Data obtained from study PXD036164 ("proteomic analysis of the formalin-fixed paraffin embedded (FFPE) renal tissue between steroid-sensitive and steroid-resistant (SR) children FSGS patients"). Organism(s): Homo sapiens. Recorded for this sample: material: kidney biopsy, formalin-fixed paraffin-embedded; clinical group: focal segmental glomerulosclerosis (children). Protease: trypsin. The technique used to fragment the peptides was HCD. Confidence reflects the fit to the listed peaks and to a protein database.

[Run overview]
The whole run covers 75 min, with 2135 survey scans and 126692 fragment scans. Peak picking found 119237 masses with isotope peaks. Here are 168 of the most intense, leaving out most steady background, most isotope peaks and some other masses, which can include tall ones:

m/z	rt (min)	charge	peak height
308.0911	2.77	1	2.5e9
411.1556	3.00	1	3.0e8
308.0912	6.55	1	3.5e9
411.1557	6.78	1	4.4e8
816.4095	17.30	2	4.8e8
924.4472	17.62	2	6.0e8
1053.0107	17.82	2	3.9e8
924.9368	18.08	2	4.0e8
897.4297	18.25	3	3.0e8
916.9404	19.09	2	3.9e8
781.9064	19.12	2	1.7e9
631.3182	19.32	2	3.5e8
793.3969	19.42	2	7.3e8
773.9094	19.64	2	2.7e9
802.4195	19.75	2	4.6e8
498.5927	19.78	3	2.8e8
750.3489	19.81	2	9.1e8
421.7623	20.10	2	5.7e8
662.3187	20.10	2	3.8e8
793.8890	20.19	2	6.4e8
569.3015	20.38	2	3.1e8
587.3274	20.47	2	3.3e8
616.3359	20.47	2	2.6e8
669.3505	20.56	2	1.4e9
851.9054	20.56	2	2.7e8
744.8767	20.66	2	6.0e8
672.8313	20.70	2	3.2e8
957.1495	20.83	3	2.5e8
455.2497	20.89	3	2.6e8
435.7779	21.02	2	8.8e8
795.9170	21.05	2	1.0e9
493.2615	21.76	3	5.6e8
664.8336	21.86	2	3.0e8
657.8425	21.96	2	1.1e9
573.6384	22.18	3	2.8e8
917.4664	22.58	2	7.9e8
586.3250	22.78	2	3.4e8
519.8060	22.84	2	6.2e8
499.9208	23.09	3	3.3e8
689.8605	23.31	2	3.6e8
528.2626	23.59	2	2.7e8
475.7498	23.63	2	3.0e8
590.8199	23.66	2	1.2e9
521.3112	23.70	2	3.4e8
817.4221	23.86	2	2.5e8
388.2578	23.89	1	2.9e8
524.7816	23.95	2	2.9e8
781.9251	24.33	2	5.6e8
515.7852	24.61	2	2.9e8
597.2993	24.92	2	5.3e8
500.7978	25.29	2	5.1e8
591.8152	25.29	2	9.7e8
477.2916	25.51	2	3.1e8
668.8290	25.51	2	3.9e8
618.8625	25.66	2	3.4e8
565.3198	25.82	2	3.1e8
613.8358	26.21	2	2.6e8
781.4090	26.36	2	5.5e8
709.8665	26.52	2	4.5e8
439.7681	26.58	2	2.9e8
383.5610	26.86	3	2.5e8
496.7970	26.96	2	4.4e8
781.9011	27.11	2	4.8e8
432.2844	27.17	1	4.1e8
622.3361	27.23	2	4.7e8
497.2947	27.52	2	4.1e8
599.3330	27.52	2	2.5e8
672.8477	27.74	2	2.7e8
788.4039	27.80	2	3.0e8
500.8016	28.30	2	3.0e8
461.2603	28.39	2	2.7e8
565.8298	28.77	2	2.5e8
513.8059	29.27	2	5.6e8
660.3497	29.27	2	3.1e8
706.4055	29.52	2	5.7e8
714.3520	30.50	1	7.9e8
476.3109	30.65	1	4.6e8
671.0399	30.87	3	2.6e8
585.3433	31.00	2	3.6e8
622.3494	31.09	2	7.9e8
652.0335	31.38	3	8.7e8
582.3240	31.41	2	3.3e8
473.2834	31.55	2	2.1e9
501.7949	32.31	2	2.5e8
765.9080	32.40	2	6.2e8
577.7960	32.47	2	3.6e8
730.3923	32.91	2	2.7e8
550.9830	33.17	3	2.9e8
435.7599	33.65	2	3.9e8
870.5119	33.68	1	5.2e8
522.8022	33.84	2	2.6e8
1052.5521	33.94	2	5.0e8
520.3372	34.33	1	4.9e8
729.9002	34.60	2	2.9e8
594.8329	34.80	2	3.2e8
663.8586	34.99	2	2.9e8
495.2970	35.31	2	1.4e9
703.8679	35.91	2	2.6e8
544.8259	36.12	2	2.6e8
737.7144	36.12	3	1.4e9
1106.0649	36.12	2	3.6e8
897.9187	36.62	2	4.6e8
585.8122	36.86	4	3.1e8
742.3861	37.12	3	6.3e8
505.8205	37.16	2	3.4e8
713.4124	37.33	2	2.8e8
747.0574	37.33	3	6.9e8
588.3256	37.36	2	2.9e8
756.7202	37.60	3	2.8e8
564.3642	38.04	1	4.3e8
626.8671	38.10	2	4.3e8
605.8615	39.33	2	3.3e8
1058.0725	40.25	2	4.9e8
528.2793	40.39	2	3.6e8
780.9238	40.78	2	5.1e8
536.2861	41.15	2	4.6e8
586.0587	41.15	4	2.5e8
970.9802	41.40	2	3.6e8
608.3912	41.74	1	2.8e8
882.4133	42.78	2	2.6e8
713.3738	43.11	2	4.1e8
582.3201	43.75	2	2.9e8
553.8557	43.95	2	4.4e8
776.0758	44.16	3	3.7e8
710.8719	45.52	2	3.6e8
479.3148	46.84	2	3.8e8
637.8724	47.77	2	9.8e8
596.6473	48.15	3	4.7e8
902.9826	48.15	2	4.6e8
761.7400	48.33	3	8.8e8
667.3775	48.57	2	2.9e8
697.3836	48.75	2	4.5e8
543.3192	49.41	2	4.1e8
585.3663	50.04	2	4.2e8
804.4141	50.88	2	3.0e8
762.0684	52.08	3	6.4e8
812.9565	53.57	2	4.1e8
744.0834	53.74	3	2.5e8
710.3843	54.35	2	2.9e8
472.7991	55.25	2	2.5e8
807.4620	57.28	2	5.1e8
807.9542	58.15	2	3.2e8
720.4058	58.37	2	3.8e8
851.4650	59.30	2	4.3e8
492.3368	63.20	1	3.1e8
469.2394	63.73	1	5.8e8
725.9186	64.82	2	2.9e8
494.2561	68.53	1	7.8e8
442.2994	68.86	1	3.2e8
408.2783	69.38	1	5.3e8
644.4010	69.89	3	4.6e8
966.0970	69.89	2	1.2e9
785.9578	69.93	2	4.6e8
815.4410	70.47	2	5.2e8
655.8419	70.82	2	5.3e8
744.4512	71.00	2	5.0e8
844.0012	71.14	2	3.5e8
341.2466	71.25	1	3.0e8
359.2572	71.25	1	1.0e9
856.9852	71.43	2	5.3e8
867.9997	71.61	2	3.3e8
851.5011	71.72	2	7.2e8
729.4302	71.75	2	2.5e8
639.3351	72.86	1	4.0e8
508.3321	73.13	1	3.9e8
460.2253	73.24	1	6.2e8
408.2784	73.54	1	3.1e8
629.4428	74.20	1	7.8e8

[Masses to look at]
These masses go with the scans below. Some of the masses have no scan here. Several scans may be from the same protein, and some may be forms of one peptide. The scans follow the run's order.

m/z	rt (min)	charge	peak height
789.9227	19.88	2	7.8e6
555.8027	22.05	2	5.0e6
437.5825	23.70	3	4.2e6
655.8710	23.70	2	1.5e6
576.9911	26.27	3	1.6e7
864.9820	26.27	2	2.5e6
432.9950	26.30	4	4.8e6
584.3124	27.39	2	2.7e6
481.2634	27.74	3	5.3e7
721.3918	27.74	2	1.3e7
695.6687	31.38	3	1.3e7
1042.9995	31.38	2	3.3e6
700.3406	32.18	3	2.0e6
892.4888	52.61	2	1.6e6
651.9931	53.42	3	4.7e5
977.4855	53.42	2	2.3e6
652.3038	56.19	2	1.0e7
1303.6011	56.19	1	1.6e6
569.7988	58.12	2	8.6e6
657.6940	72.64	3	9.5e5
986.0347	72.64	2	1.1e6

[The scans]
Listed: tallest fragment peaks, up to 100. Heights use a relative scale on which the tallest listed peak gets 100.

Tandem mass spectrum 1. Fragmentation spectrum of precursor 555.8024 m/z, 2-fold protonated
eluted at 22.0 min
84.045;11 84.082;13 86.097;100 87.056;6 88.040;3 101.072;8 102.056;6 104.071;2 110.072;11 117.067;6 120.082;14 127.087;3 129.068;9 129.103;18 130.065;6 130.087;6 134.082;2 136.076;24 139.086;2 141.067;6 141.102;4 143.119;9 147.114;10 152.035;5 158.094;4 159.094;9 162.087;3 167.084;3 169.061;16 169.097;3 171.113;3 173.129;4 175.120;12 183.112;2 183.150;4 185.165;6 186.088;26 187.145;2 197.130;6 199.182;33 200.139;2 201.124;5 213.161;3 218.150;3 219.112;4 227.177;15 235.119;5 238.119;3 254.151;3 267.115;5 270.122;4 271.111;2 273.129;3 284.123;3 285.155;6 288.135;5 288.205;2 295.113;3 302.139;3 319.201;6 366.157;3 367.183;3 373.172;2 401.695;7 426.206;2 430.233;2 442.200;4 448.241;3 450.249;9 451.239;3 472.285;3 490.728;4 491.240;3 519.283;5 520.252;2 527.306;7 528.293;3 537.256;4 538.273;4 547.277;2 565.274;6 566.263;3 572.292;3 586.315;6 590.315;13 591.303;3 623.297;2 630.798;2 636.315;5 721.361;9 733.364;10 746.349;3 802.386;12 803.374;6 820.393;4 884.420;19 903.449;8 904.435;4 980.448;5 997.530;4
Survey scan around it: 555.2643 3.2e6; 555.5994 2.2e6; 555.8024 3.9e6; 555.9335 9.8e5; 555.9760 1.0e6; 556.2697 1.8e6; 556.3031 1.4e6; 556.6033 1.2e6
Fragment assignments: 147.114 y1 +K | 218.150 y2 +A | 319.201 y3 +T | 448.241 y4 +E | 519.283 y5 +A | 590.315 y6 +A | 721.361 y7 +M | 884.420 y8 +Y | 227.177 b2 +IL | 129.103 y1-H2O | 130.087 y1-NH3 | 200.139 y2-H2O | 201.124 y2-NH3 | 430.233 y4-H2O | 572.292 y6-H2O | 199.182 a2 | 547.277 precursor-NH3++ | 373.172 internal AAET | 84.045 imm E-H2O | 84.082 imm K-NH3 | 86.097 imm L/I | 102.056 imm E | 136.076 imm Y
Candidates, best first: {"ILYMAAETAK": "high"}
Source protein: Glycine N-acyltransferase (GLYAT, Q6IB77)

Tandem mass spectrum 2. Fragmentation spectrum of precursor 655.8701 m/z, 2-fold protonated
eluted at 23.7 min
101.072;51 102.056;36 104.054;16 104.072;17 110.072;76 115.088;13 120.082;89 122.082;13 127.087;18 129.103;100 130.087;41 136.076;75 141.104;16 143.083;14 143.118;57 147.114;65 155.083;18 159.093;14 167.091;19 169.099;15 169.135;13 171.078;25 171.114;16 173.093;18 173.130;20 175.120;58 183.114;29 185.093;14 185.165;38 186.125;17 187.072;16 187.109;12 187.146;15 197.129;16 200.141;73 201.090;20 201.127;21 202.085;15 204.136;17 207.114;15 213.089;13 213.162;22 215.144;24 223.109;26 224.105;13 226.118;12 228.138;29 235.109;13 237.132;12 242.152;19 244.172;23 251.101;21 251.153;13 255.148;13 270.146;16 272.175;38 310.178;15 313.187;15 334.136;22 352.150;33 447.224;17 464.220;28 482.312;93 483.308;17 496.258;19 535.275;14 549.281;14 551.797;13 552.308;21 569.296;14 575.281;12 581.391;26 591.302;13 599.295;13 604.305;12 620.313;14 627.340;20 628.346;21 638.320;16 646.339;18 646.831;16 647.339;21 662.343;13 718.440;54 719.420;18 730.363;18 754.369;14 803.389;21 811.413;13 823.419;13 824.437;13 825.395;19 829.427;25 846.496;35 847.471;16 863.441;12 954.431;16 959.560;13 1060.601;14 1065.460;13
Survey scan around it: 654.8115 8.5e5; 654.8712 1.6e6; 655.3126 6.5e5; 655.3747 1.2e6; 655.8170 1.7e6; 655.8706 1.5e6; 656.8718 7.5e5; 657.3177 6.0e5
Fragment assignments: 175.120 y1 +R | 272.175 y2 +P | 482.312 y4 +PI | 581.391 y5 +V | 718.440 y6 +H | 846.496 y7 +Q | 959.560 y8 +L | 251.101 b2 +SY | 352.150 b3 +T | 730.363 b6 +LQH | 829.427 b7 +V | 255.148 y2-NH3 | 334.136 b3-H2O | 447.224 b4-H2O | 575.281 b5-H2O | 811.413 b7-H2O | 223.109 a2 | 647.339 precursor-NH3++ | 101.072 imm Q | 110.072 imm H | 136.076 imm Y
Candidates, best first: {"SYTLQHVPIPR": "high"}
Source protein: Glycine N-acyltransferase (GLYAT, Q6IB77)

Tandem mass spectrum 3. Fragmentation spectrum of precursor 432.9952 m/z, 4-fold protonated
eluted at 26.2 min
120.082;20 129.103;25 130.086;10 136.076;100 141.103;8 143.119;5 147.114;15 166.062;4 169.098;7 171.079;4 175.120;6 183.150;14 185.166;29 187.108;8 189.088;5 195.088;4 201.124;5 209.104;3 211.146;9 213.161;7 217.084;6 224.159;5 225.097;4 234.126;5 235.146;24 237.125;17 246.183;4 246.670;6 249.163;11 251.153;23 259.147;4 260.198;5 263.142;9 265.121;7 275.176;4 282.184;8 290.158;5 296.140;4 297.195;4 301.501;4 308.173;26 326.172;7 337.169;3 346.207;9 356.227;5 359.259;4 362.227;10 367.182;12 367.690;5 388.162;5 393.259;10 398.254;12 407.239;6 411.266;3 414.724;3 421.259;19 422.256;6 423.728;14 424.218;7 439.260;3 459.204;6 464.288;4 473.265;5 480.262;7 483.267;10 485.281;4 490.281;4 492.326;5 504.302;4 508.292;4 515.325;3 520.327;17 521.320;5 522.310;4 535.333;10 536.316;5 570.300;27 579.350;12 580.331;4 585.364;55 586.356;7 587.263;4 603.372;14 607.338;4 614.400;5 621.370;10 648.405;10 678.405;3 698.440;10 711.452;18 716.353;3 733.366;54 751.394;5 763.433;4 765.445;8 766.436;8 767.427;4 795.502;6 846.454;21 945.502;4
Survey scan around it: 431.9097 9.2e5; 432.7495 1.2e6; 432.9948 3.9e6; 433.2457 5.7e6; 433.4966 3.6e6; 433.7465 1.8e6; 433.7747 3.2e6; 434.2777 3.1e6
Fragment assignments: 147.114 y1 +K | 275.176 y2 +Q | 346.207 y3 +A | 483.267 y4 +H | 570.300 y5 +S | 733.366 y6 +Y | 367.182 y6++ | 846.454 y7 +I | 423.728 y7++ | 945.502 y8 +V | 473.265 y8++ | 251.153 b2 +LH | 308.173 b3 +G | 421.259 b4 +L | 520.327 b5 +V | 621.370 b6 +T | 580.331 b10++ | 129.103 y1-H2O | 130.086 y1-NH3 | 414.724 y7-H2O++ | 290.158 b3-H2O | 603.372 b6-H2O | 766.436 b7-H2O | 185.166 internal LV-CO | 195.088 internal HG | 201.124 internal VT | 209.104 internal HA | 213.161 internal LV | 225.097 internal SH | 235.146 internal YV-CO | 237.125 internal TY-CO | 263.142 internal YV | 265.121 internal TY | 388.162 internal YSH | 407.239 internal HGLV | 459.204 internal YSHA | 136.076 imm Y
Candidates, best first: {"LHGLVTYVIYSHAQK": "high"}
Source protein: Glycine N-acyltransferase (GLYAT, Q6IB77)

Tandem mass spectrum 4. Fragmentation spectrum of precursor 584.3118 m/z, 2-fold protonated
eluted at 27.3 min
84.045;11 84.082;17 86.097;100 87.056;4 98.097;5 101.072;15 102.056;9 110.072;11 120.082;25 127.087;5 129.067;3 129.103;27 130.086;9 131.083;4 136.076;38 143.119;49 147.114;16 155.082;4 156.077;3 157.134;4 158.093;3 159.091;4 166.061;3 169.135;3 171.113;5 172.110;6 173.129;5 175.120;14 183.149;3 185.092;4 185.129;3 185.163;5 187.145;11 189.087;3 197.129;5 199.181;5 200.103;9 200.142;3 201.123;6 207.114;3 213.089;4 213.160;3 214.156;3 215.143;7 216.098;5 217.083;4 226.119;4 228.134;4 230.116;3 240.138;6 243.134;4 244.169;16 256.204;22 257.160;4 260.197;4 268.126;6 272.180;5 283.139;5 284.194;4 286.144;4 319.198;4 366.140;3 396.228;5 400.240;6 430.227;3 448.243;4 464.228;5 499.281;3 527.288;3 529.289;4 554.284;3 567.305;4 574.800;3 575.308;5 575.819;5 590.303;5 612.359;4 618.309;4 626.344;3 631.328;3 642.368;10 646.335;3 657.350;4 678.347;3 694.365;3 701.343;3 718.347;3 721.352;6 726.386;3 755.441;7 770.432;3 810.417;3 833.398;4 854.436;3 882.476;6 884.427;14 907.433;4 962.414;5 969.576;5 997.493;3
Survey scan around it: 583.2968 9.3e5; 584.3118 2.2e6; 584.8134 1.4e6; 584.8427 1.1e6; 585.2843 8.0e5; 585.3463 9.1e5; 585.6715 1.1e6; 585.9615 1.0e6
Relative to scan 1, the neutral mass is about 57.02 Da heavier. Recurring here: that scan's y1, y3, y4, y6, y7 and y8. Moved by the same mass: scan 1's b2 to 284.194.
Fragment assignments: 147.114 y1 +K | 319.198 y3 +TA | 448.243 y4 +E | 590.303 y6 +AA | 721.352 y7 +M | 884.427 y8 +Y | 997.493 y9 +L | 171.113 b1 +[+57.0215]-I | 284.194 b2 +L | 129.103 y1-H2O | 130.086 y1-NH3 | 200.142 y2-H2O | 201.123 y2-NH3 | 430.227 y4-H2O | 631.328 b5-H2O | 143.119 a1 | 256.204 a2 | 575.308 precursor-H2O++ | 84.045 imm E-H2O | 84.082 imm K-NH3 | 86.097 imm L/I | 102.056 imm E | 136.076 imm Y
Candidates, best first: {"[+57.0215]-ILYMAAETAK": "medium"}
Source protein: Glycine N-acyltransferase (GLYAT, Q6IB77), if the peptide is right

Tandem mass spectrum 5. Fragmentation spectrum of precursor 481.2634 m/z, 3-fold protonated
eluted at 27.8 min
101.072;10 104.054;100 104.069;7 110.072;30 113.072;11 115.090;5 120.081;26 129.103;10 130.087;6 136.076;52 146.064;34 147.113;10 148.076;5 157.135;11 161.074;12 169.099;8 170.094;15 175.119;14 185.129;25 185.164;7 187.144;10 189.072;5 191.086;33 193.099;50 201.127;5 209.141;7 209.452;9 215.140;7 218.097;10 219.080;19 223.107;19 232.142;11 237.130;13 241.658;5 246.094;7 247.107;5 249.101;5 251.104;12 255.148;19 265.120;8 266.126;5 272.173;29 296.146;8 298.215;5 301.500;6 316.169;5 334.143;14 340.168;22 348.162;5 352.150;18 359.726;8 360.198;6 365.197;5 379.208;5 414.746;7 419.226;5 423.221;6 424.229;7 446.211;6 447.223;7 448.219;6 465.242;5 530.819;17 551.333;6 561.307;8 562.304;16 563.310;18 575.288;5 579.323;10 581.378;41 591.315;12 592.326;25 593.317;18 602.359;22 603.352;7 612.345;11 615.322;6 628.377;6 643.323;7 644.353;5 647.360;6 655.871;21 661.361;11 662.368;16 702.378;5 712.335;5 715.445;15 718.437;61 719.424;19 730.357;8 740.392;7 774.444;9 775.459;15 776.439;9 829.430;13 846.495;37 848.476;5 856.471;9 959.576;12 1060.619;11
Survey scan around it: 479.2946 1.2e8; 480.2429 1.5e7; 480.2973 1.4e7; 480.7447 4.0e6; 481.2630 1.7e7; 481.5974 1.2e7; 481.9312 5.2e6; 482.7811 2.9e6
Relative to scan 2, this peptide measures about 131.04 Da heavier. Shared peaks include that scan's y1, y2, y5, y6, y7 and y8.
Fragment assignments: 175.119 y1 +R | 272.173 y2 +P | 241.658 y4++ +PI | 581.378 y5 +V | 718.437 y6 +H | 359.726 y6++ | 846.495 y7 +Q | 959.576 y8 +L | 1060.619 y9 +T | 530.819 y9++ | 612.345 y10++ +Y | 655.871 y11++ +S | 219.080 b2 +MS | 255.148 y2-NH3 | 603.352 y10-H2O++ | 647.360 y11-NH3++ | 191.086 a2 | 334.143 internal SYT-H2O | 352.150 internal SYT | 365.197 internal QHV | 379.208 internal LQH | 101.072 imm Q | 104.054 imm M | 110.072 imm H | 136.076 imm Y
Candidates, best first: {"MSYTLQHVPIPR": "high"}
Source protein: Glycine N-acyltransferase (GLYAT, Q6IB77)

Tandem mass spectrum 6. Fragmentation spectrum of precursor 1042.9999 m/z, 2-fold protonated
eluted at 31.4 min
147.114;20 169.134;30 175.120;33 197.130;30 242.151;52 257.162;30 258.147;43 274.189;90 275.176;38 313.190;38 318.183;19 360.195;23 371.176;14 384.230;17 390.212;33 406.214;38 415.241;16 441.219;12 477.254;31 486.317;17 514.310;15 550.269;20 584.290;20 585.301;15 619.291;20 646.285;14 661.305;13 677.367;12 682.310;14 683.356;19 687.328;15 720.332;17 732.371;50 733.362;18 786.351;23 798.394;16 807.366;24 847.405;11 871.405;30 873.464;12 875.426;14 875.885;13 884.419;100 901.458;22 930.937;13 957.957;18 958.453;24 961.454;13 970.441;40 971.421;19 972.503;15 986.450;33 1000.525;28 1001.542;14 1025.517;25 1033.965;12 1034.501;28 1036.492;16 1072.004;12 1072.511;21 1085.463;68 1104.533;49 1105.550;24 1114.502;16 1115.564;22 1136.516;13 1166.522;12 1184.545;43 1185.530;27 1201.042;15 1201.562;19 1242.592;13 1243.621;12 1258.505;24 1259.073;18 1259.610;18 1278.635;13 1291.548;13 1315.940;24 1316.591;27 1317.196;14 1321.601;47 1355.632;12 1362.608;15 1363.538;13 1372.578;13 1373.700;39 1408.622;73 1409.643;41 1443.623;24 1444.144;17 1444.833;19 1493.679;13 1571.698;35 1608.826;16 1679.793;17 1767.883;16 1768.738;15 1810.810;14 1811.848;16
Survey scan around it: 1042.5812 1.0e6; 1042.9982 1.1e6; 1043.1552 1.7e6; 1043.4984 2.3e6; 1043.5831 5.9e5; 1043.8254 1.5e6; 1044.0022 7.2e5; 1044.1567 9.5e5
Fragment assignments: 147.114 y1 +K | 275.176 y2 +Q | 406.214 y3 +M | 477.254 y4 +A | 720.332 y6 +NE | 807.366 y7 +S | 970.441 y8 +Y | 1085.463 y9 +D | 1184.545 y10 +V | 1321.601 y11 +H | 661.305 y11++ | 1408.622 y12 +S | 1571.698 y13 +Y | 786.351 y13++ | 884.419 y15++ +PV | 957.957 y16++ +F | 986.450 y17++ +G | 318.183 b3 +LGF | 415.241 b4 +P | 514.310 b5 +V | 677.367 b6 +Y | 901.458 b8 +SH | 1000.525 b9 +V | 1115.564 b10 +D | 1278.635 b11 +Y | 1679.793 b15 | 1810.810 b16 +M | 257.162 y2-H2O | 258.147 y2-NH3 | 1166.522 y10-H2O | 875.885 y15-NH3++ | 873.464 a8 | 1033.965 precursor-H2O++ | 1034.501 precursor-NH3++ | 360.195 internal PVY | 584.290 internal PVYSH | 683.356 internal PVYSHV | 958.453 y16++ M+1
Candidates, best first: {"LGFPVYSHVDYSNEAMQK": "high"}
Source protein: Glycine N-acyltransferase (GLYAT, Q6IB77)

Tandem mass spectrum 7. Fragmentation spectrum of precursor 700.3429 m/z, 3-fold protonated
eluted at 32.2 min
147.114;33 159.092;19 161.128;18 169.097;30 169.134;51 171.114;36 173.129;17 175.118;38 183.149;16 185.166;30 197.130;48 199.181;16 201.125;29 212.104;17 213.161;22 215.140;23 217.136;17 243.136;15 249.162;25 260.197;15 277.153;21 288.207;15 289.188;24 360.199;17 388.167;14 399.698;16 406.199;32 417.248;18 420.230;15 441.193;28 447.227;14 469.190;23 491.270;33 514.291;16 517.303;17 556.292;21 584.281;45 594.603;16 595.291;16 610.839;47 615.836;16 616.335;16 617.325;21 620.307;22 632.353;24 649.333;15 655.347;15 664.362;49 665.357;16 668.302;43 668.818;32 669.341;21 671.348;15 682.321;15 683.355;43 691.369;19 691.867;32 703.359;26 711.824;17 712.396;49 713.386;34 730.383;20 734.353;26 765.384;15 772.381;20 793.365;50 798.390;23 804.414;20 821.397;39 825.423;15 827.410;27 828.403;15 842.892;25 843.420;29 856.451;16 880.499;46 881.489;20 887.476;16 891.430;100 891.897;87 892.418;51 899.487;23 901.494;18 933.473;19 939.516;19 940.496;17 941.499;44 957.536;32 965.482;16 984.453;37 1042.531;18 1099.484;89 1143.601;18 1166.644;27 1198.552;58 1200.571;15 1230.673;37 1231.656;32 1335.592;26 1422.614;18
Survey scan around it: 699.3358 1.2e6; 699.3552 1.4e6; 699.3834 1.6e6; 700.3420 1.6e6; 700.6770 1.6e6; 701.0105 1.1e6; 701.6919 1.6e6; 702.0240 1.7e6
Fragment assignments: nothing assigned
Candidates, best first: no reliable match

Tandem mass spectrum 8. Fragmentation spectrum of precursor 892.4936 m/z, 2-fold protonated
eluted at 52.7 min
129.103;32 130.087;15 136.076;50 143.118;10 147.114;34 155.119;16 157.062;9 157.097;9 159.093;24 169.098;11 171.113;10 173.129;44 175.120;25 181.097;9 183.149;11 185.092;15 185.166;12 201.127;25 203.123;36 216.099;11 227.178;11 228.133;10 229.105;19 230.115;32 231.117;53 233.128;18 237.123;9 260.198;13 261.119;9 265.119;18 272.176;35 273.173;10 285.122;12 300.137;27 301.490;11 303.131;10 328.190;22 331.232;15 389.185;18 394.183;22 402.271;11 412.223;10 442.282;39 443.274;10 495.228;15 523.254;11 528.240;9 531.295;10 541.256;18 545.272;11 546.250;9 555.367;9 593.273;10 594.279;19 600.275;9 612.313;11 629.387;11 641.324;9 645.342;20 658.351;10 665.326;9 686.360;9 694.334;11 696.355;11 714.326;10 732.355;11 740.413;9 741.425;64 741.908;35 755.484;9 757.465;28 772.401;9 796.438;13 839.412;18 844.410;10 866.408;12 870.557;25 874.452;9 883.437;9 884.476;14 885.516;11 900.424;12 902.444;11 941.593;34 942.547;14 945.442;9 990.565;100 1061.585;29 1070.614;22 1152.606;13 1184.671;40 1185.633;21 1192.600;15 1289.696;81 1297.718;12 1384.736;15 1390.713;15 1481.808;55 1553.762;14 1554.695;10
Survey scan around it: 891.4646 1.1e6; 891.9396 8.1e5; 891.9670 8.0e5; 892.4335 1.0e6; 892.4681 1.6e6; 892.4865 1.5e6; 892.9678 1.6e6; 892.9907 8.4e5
Fragment assignments: 147.114 y1 +K | 260.198 y2 +I | 331.232 y3 +A | 402.271 y4 +A | 629.387 y6 +NL | 757.465 y7 +Q | 870.557 y8 +I | 941.593 y9 +A | 1070.614 y10 +E | 1184.671 y11 +N | 1481.808 y14 +PSL | 741.425 y14++ | 303.131 b3 +SSQ | 129.103 y1-H2O | 130.087 y1-NH3 | 796.438 y15-H2O++ | 157.062 b2-H2O | 285.122 b3-H2O | 412.223 internal PSLN
Candidates, best first: {"SSQPSLNEAIQNLAAIK": "high"}
Source protein: Glycine N-acyltransferase (GLYAT, Q6IB77)

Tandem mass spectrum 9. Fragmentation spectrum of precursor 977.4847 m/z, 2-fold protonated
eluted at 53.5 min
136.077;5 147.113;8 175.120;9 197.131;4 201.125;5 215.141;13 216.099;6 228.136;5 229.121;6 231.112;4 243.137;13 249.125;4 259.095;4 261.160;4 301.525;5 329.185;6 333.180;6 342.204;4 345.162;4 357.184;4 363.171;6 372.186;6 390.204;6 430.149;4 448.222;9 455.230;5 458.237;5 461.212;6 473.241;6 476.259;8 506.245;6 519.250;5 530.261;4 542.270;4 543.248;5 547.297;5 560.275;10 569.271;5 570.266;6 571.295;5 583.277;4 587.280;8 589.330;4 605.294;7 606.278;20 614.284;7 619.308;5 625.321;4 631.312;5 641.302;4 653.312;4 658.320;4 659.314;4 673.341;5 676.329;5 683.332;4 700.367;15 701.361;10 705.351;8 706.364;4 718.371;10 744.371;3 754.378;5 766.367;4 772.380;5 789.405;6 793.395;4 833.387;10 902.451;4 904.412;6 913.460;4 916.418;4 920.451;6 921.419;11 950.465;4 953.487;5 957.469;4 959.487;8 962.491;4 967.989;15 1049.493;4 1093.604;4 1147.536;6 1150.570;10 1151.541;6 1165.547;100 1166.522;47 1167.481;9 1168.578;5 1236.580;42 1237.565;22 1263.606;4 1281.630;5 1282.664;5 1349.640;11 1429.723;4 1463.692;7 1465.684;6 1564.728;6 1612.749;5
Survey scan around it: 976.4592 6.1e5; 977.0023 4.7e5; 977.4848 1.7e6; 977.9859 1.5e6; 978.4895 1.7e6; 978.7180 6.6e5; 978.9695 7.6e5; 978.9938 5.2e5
Fragment assignments: 147.113 y1 +K | 333.180 y3 +GE | 519.250 y5 +AD | 606.278 y6 +S | 705.351 y7 +V | 921.419 y9 +SE | 461.212 y9++ | 1165.547 y11 +PF | 583.277 y11++ | 1236.580 y12 +A | 1349.640 y13 +L | 1463.692 y14 +N | 1564.728 y15 +T | 243.137 b2 +EI | 390.204 b3 +F | 605.294 b5 +TN | 718.371 b6 +L | 789.405 b7 +A | 1147.536 y11-H2O | 372.186 b3-H2O | 473.241 b4-H2O | 587.280 b5-H2O | 700.367 b6-H2O | 701.361 b6-NH3 | 772.380 b7-NH3 | 215.141 a2 | 201.125 internal EV-CO | 216.099 internal TN | 228.136 internal NL | 229.121 internal EV | 231.112 internal FT-H2O | 249.125 internal FT | 261.160 internal IF | 329.185 internal TNL | 560.275 internal PFSEV
Candidates, best first: {"EIFTNLAPFSEVSADGEK": "high"}
Source protein: DENN domain-containing protein 10 (DENND10, Q8TCE6) (or a close relative)

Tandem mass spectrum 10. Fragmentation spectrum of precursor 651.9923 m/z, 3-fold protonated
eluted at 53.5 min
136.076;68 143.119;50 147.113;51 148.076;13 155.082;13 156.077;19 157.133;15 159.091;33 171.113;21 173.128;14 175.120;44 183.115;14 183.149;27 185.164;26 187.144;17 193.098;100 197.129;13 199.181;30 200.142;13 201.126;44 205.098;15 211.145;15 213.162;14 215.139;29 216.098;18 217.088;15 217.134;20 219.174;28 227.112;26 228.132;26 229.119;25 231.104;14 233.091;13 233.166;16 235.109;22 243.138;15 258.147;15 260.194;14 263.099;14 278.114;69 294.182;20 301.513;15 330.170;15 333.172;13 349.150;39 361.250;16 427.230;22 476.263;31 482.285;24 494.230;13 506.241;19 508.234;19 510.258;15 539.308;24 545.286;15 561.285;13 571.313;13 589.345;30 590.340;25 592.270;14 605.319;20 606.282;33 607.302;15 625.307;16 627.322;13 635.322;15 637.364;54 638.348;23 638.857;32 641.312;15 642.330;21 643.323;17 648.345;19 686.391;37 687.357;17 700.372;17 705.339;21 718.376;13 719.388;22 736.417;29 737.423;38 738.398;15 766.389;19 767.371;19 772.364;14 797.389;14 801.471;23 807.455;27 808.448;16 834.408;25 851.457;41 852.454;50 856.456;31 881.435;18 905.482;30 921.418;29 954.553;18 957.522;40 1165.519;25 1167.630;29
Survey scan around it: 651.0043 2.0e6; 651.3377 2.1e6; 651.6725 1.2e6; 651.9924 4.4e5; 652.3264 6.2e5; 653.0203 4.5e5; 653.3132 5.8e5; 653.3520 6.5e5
Same neutral mass as scan 9, at another charge and at about the same time. The peaks in common include that scan's b2, b6, y1, y3, y6, y7 and y9.
Fragment assignments: 147.113 y1 +K | 333.172 y3 +GE | 606.282 y6 +SAD | 705.339 y7 +V | 921.418 y9 +SE | 1165.519 y11 +PF | 243.138 b2 +EI | 718.376 b6 | 258.147 y2-H2O | 700.372 b6-H2O | 215.139 a2
Candidates, best first: {"EIFTNLAPFSEVSADGEK": "fairly high"}
Source protein: DENN domain-containing protein 10 (DENND10, Q8TCE6) (or a close relative)

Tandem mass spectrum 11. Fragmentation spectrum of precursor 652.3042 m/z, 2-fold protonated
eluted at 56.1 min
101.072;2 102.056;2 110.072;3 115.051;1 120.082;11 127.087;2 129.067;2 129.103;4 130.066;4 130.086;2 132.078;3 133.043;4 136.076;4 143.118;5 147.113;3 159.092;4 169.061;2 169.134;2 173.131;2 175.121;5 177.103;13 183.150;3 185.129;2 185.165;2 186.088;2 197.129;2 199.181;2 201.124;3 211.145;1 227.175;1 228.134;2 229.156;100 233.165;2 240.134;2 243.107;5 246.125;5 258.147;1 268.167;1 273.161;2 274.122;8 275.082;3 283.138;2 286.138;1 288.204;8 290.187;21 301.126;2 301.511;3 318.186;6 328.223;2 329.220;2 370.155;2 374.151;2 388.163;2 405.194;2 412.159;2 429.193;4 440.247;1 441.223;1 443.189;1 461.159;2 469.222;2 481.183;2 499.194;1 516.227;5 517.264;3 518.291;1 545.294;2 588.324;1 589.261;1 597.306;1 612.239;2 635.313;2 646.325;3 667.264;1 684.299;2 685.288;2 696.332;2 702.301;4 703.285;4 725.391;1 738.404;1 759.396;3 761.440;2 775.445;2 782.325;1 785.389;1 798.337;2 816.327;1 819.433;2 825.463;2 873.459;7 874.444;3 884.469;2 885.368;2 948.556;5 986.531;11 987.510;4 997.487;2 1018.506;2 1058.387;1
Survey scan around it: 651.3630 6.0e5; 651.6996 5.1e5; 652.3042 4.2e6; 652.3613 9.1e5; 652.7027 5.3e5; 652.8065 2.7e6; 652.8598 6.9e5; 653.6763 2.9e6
Fragment assignments: 229.156 y2 +PL | 328.223 y3 +V | 274.122 b2 +SW | 388.163 b3 +N | 516.227 b4 +Q | 702.301 b5 +W | 211.145 y2-H2O | 370.155 b3-H2O | 499.194 b4-NH3 | 684.299 b5-H2O | 798.337 b6-H2O | 246.125 a2 | 374.151 internal NC[+57.0215]V | 461.159 internal WNC[+57.0215] | 101.072 imm Q | 133.043 imm C(cam) | 159.092 imm W
Candidates, best first: {"SWNQWNC[+57.0215]VPL": "high"}
Source protein: Glycine N-acyltransferase (GLYAT, Q6IB77)

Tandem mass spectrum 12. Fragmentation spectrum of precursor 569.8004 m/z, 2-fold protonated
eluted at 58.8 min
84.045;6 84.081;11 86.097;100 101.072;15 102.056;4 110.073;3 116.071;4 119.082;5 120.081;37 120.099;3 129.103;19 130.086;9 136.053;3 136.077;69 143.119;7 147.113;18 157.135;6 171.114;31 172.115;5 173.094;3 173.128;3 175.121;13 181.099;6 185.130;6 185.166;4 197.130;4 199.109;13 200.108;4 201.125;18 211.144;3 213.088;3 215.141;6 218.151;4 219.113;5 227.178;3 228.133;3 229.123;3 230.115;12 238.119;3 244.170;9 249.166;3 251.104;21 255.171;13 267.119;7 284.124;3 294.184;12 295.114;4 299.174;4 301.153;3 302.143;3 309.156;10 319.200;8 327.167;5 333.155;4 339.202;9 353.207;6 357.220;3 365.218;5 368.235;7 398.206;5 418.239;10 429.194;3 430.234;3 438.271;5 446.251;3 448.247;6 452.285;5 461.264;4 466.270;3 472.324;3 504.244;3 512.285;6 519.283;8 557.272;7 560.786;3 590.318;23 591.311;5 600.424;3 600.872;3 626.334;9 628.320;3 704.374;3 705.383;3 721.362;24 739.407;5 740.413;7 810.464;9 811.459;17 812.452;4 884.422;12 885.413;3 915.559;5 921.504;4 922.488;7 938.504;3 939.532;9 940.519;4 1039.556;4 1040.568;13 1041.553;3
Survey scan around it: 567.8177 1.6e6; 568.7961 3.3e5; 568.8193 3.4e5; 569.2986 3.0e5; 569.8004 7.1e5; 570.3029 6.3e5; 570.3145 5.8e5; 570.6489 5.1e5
Relative to scan 1, the neutral mass is about 28.00 Da heavier. Shared peaks include that scan's y1, y2, y3, y4, y5, y6, y7 and y8. Moved by the same mass: that scan's b2 to 255.171.
Fragment assignments: 147.113 y1 +K | 218.151 y2 +A | 319.200 y3 +T | 448.247 y4 +E | 519.283 y5 +A | 590.318 y6 +A | 721.362 y7 +M | 884.422 y8 +Y | 255.171 b2 +[+27.9949]-IL | 418.239 b3 +Y | 129.103 y1-H2O | 130.086 y1-NH3 | 201.125 y2-NH3 | 430.234 y4-H2O | 227.178 a2 | 560.786 precursor-H2O++ | 84.045 imm E-H2O | 84.081 imm K-NH3 | 86.097 imm L/I | 102.056 imm E | 136.077 imm Y
Candidates, best first: {"[+27.9949]-ILYMAAETAK": "fairly high"}
Source protein: Glycine N-acyltransferase (GLYAT, Q6IB77)

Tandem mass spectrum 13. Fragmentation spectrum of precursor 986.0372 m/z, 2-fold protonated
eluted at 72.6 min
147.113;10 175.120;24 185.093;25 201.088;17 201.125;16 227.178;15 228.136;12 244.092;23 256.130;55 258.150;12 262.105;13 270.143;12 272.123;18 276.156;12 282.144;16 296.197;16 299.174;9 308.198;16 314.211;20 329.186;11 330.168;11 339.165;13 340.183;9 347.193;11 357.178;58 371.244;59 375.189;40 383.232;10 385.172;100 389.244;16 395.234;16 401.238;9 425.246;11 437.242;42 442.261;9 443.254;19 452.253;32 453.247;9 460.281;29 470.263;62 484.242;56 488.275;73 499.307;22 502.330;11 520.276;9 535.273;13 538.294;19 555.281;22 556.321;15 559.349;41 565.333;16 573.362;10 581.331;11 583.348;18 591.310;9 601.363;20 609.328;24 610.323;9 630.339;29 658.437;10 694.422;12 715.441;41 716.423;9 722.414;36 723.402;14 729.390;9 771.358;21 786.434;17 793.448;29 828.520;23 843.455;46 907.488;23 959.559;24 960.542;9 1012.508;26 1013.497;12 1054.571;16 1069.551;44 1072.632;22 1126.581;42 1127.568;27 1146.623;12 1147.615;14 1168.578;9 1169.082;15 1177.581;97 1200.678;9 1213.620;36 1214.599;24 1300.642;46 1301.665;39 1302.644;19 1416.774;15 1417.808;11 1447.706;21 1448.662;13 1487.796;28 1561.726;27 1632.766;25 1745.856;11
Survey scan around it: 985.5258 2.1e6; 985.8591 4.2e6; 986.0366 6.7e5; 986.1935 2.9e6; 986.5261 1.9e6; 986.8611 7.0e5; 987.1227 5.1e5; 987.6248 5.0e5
Fragment assignments: 147.113 y1 +K | 276.156 y2 +E | 389.244 y3 +I | 502.330 y4 +L | 559.349 y5 +G | 715.441 y7 +GV | 828.520 y8 +L | 959.559 y9 +M | 1072.632 y10 +L | 1416.774 y13 +DTQ | 1487.796 y14 +A | 185.093 b2 +[+42.0106]-AA | 256.130 b3 +A | 385.172 b4 +E | 484.242 b5 +V | 555.281 b6 +A | 771.358 b8 +DT | 1012.508 b10 +QL | 258.150 y2-H2O | 228.136 a3 | 357.178 a4 | 272.123 internal AAE
Candidates, best first: {"[+42.0106]-AAAEVADTQLMLGVGLIEK": "high"}
Source protein: DENN domain-containing protein 10 (DENND10, Q8TCE6)

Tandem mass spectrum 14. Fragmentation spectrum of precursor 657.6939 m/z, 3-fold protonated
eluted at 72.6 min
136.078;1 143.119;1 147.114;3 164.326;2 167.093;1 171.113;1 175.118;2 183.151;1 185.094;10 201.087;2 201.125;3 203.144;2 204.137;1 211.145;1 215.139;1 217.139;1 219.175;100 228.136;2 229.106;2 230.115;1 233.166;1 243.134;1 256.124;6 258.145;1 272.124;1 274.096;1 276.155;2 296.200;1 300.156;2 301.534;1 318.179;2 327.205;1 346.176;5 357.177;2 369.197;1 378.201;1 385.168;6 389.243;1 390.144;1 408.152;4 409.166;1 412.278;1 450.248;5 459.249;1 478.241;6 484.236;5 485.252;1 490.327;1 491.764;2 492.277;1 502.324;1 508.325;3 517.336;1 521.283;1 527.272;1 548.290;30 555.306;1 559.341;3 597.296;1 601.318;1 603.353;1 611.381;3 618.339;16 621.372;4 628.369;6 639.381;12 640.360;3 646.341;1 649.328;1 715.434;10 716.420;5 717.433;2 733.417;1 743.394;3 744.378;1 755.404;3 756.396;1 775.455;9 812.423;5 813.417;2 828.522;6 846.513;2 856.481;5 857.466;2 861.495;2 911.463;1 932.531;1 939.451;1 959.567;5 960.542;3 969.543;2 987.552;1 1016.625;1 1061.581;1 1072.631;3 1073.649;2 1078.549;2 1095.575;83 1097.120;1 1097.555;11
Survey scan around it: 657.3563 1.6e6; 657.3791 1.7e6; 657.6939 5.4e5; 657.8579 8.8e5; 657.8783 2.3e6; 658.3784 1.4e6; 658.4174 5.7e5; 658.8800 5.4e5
Same neutral mass as scan 13, in a different charge state and at about the same time. Shared peaks include scan 13's y2, y3, y4, y5, y7, y8, y9 and y10.
Fragment assignments: 147.114 y1 +K | 276.155 y2 +E | 389.243 y3 +I | 502.324 y4 +L | 559.341 y5 +G | 715.434 y7 +GV | 828.522 y8 +L | 959.567 y9 +M | 1072.631 y10 +L | 185.094 b2 +[+42.0106]-AA | 256.124 b3 +A | 385.168 b4 +E | 484.236 b5 +V | 258.145 y2-H2O | 228.136 a3 | 357.177 a4
Candidates, best first: {"[+42.0106]-AAAEVADTQLMLGVGLIEK": "fairly high"}
Source protein: DENN domain-containing protein 10 (DENND10, Q8TCE6)

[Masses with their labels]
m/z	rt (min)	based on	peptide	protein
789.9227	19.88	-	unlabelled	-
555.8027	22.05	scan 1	ILYMAAETAK	GLYAT
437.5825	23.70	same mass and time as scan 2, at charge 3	SYTLQHVPIPR	GLYAT
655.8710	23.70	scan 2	SYTLQHVPIPR	GLYAT
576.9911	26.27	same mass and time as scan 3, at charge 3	LHGLVTYVIYSHAQK	GLYAT
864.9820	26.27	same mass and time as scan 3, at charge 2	LHGLVTYVIYSHAQK	GLYAT
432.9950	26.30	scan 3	LHGLVTYVIYSHAQK	GLYAT
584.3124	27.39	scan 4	[+57.0215]-ILYMAAETAK (uncertain)	GLYAT, if the peptide is right
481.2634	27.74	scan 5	MSYTLQHVPIPR	GLYAT
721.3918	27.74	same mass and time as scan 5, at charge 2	MSYTLQHVPIPR	GLYAT
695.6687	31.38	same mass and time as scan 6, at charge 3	LGFPVYSHVDYSNEAMQK	GLYAT
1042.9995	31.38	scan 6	LGFPVYSHVDYSNEAMQK	GLYAT
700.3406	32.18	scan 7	unlabelled	-
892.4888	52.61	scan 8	SSQPSLNEAIQNLAAIK	GLYAT
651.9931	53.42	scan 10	EIFTNLAPFSEVSADGEK	DENND10 (or a close relative)
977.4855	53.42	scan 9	EIFTNLAPFSEVSADGEK	DENND10 (or a close relative)
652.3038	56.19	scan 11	SWNQWNC[+57.0215]VPL	GLYAT
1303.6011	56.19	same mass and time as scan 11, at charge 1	SWNQWNC[+57.0215]VPL	GLYAT
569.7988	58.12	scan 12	[+27.9949]-ILYMAAETAK	GLYAT
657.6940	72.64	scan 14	[+42.0106]-AAAEVADTQLMLGVGLIEK	DENND10
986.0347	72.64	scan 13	[+42.0106]-AAAEVADTQLMLGVGLIEK	DENND10

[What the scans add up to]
- Scans 1, 2, 3, 5, 6, 8, 11 and 12: 7 peptides of Glycine N-acyltransferase (GLYAT, Q6IB77). These scans cover residues 106-122, 132-141, 239-253 and 257-296 of its 296 residues. Scan 4 may belong here too.
- Scans 9, 10, 13 and 14: 2 peptides of DENN domain-containing protein 10 (DENND10, Q8TCE6). These scans cover residues 2-20 and 307-324 of its 357 residues. 1 of the peptides could also come from a close relative.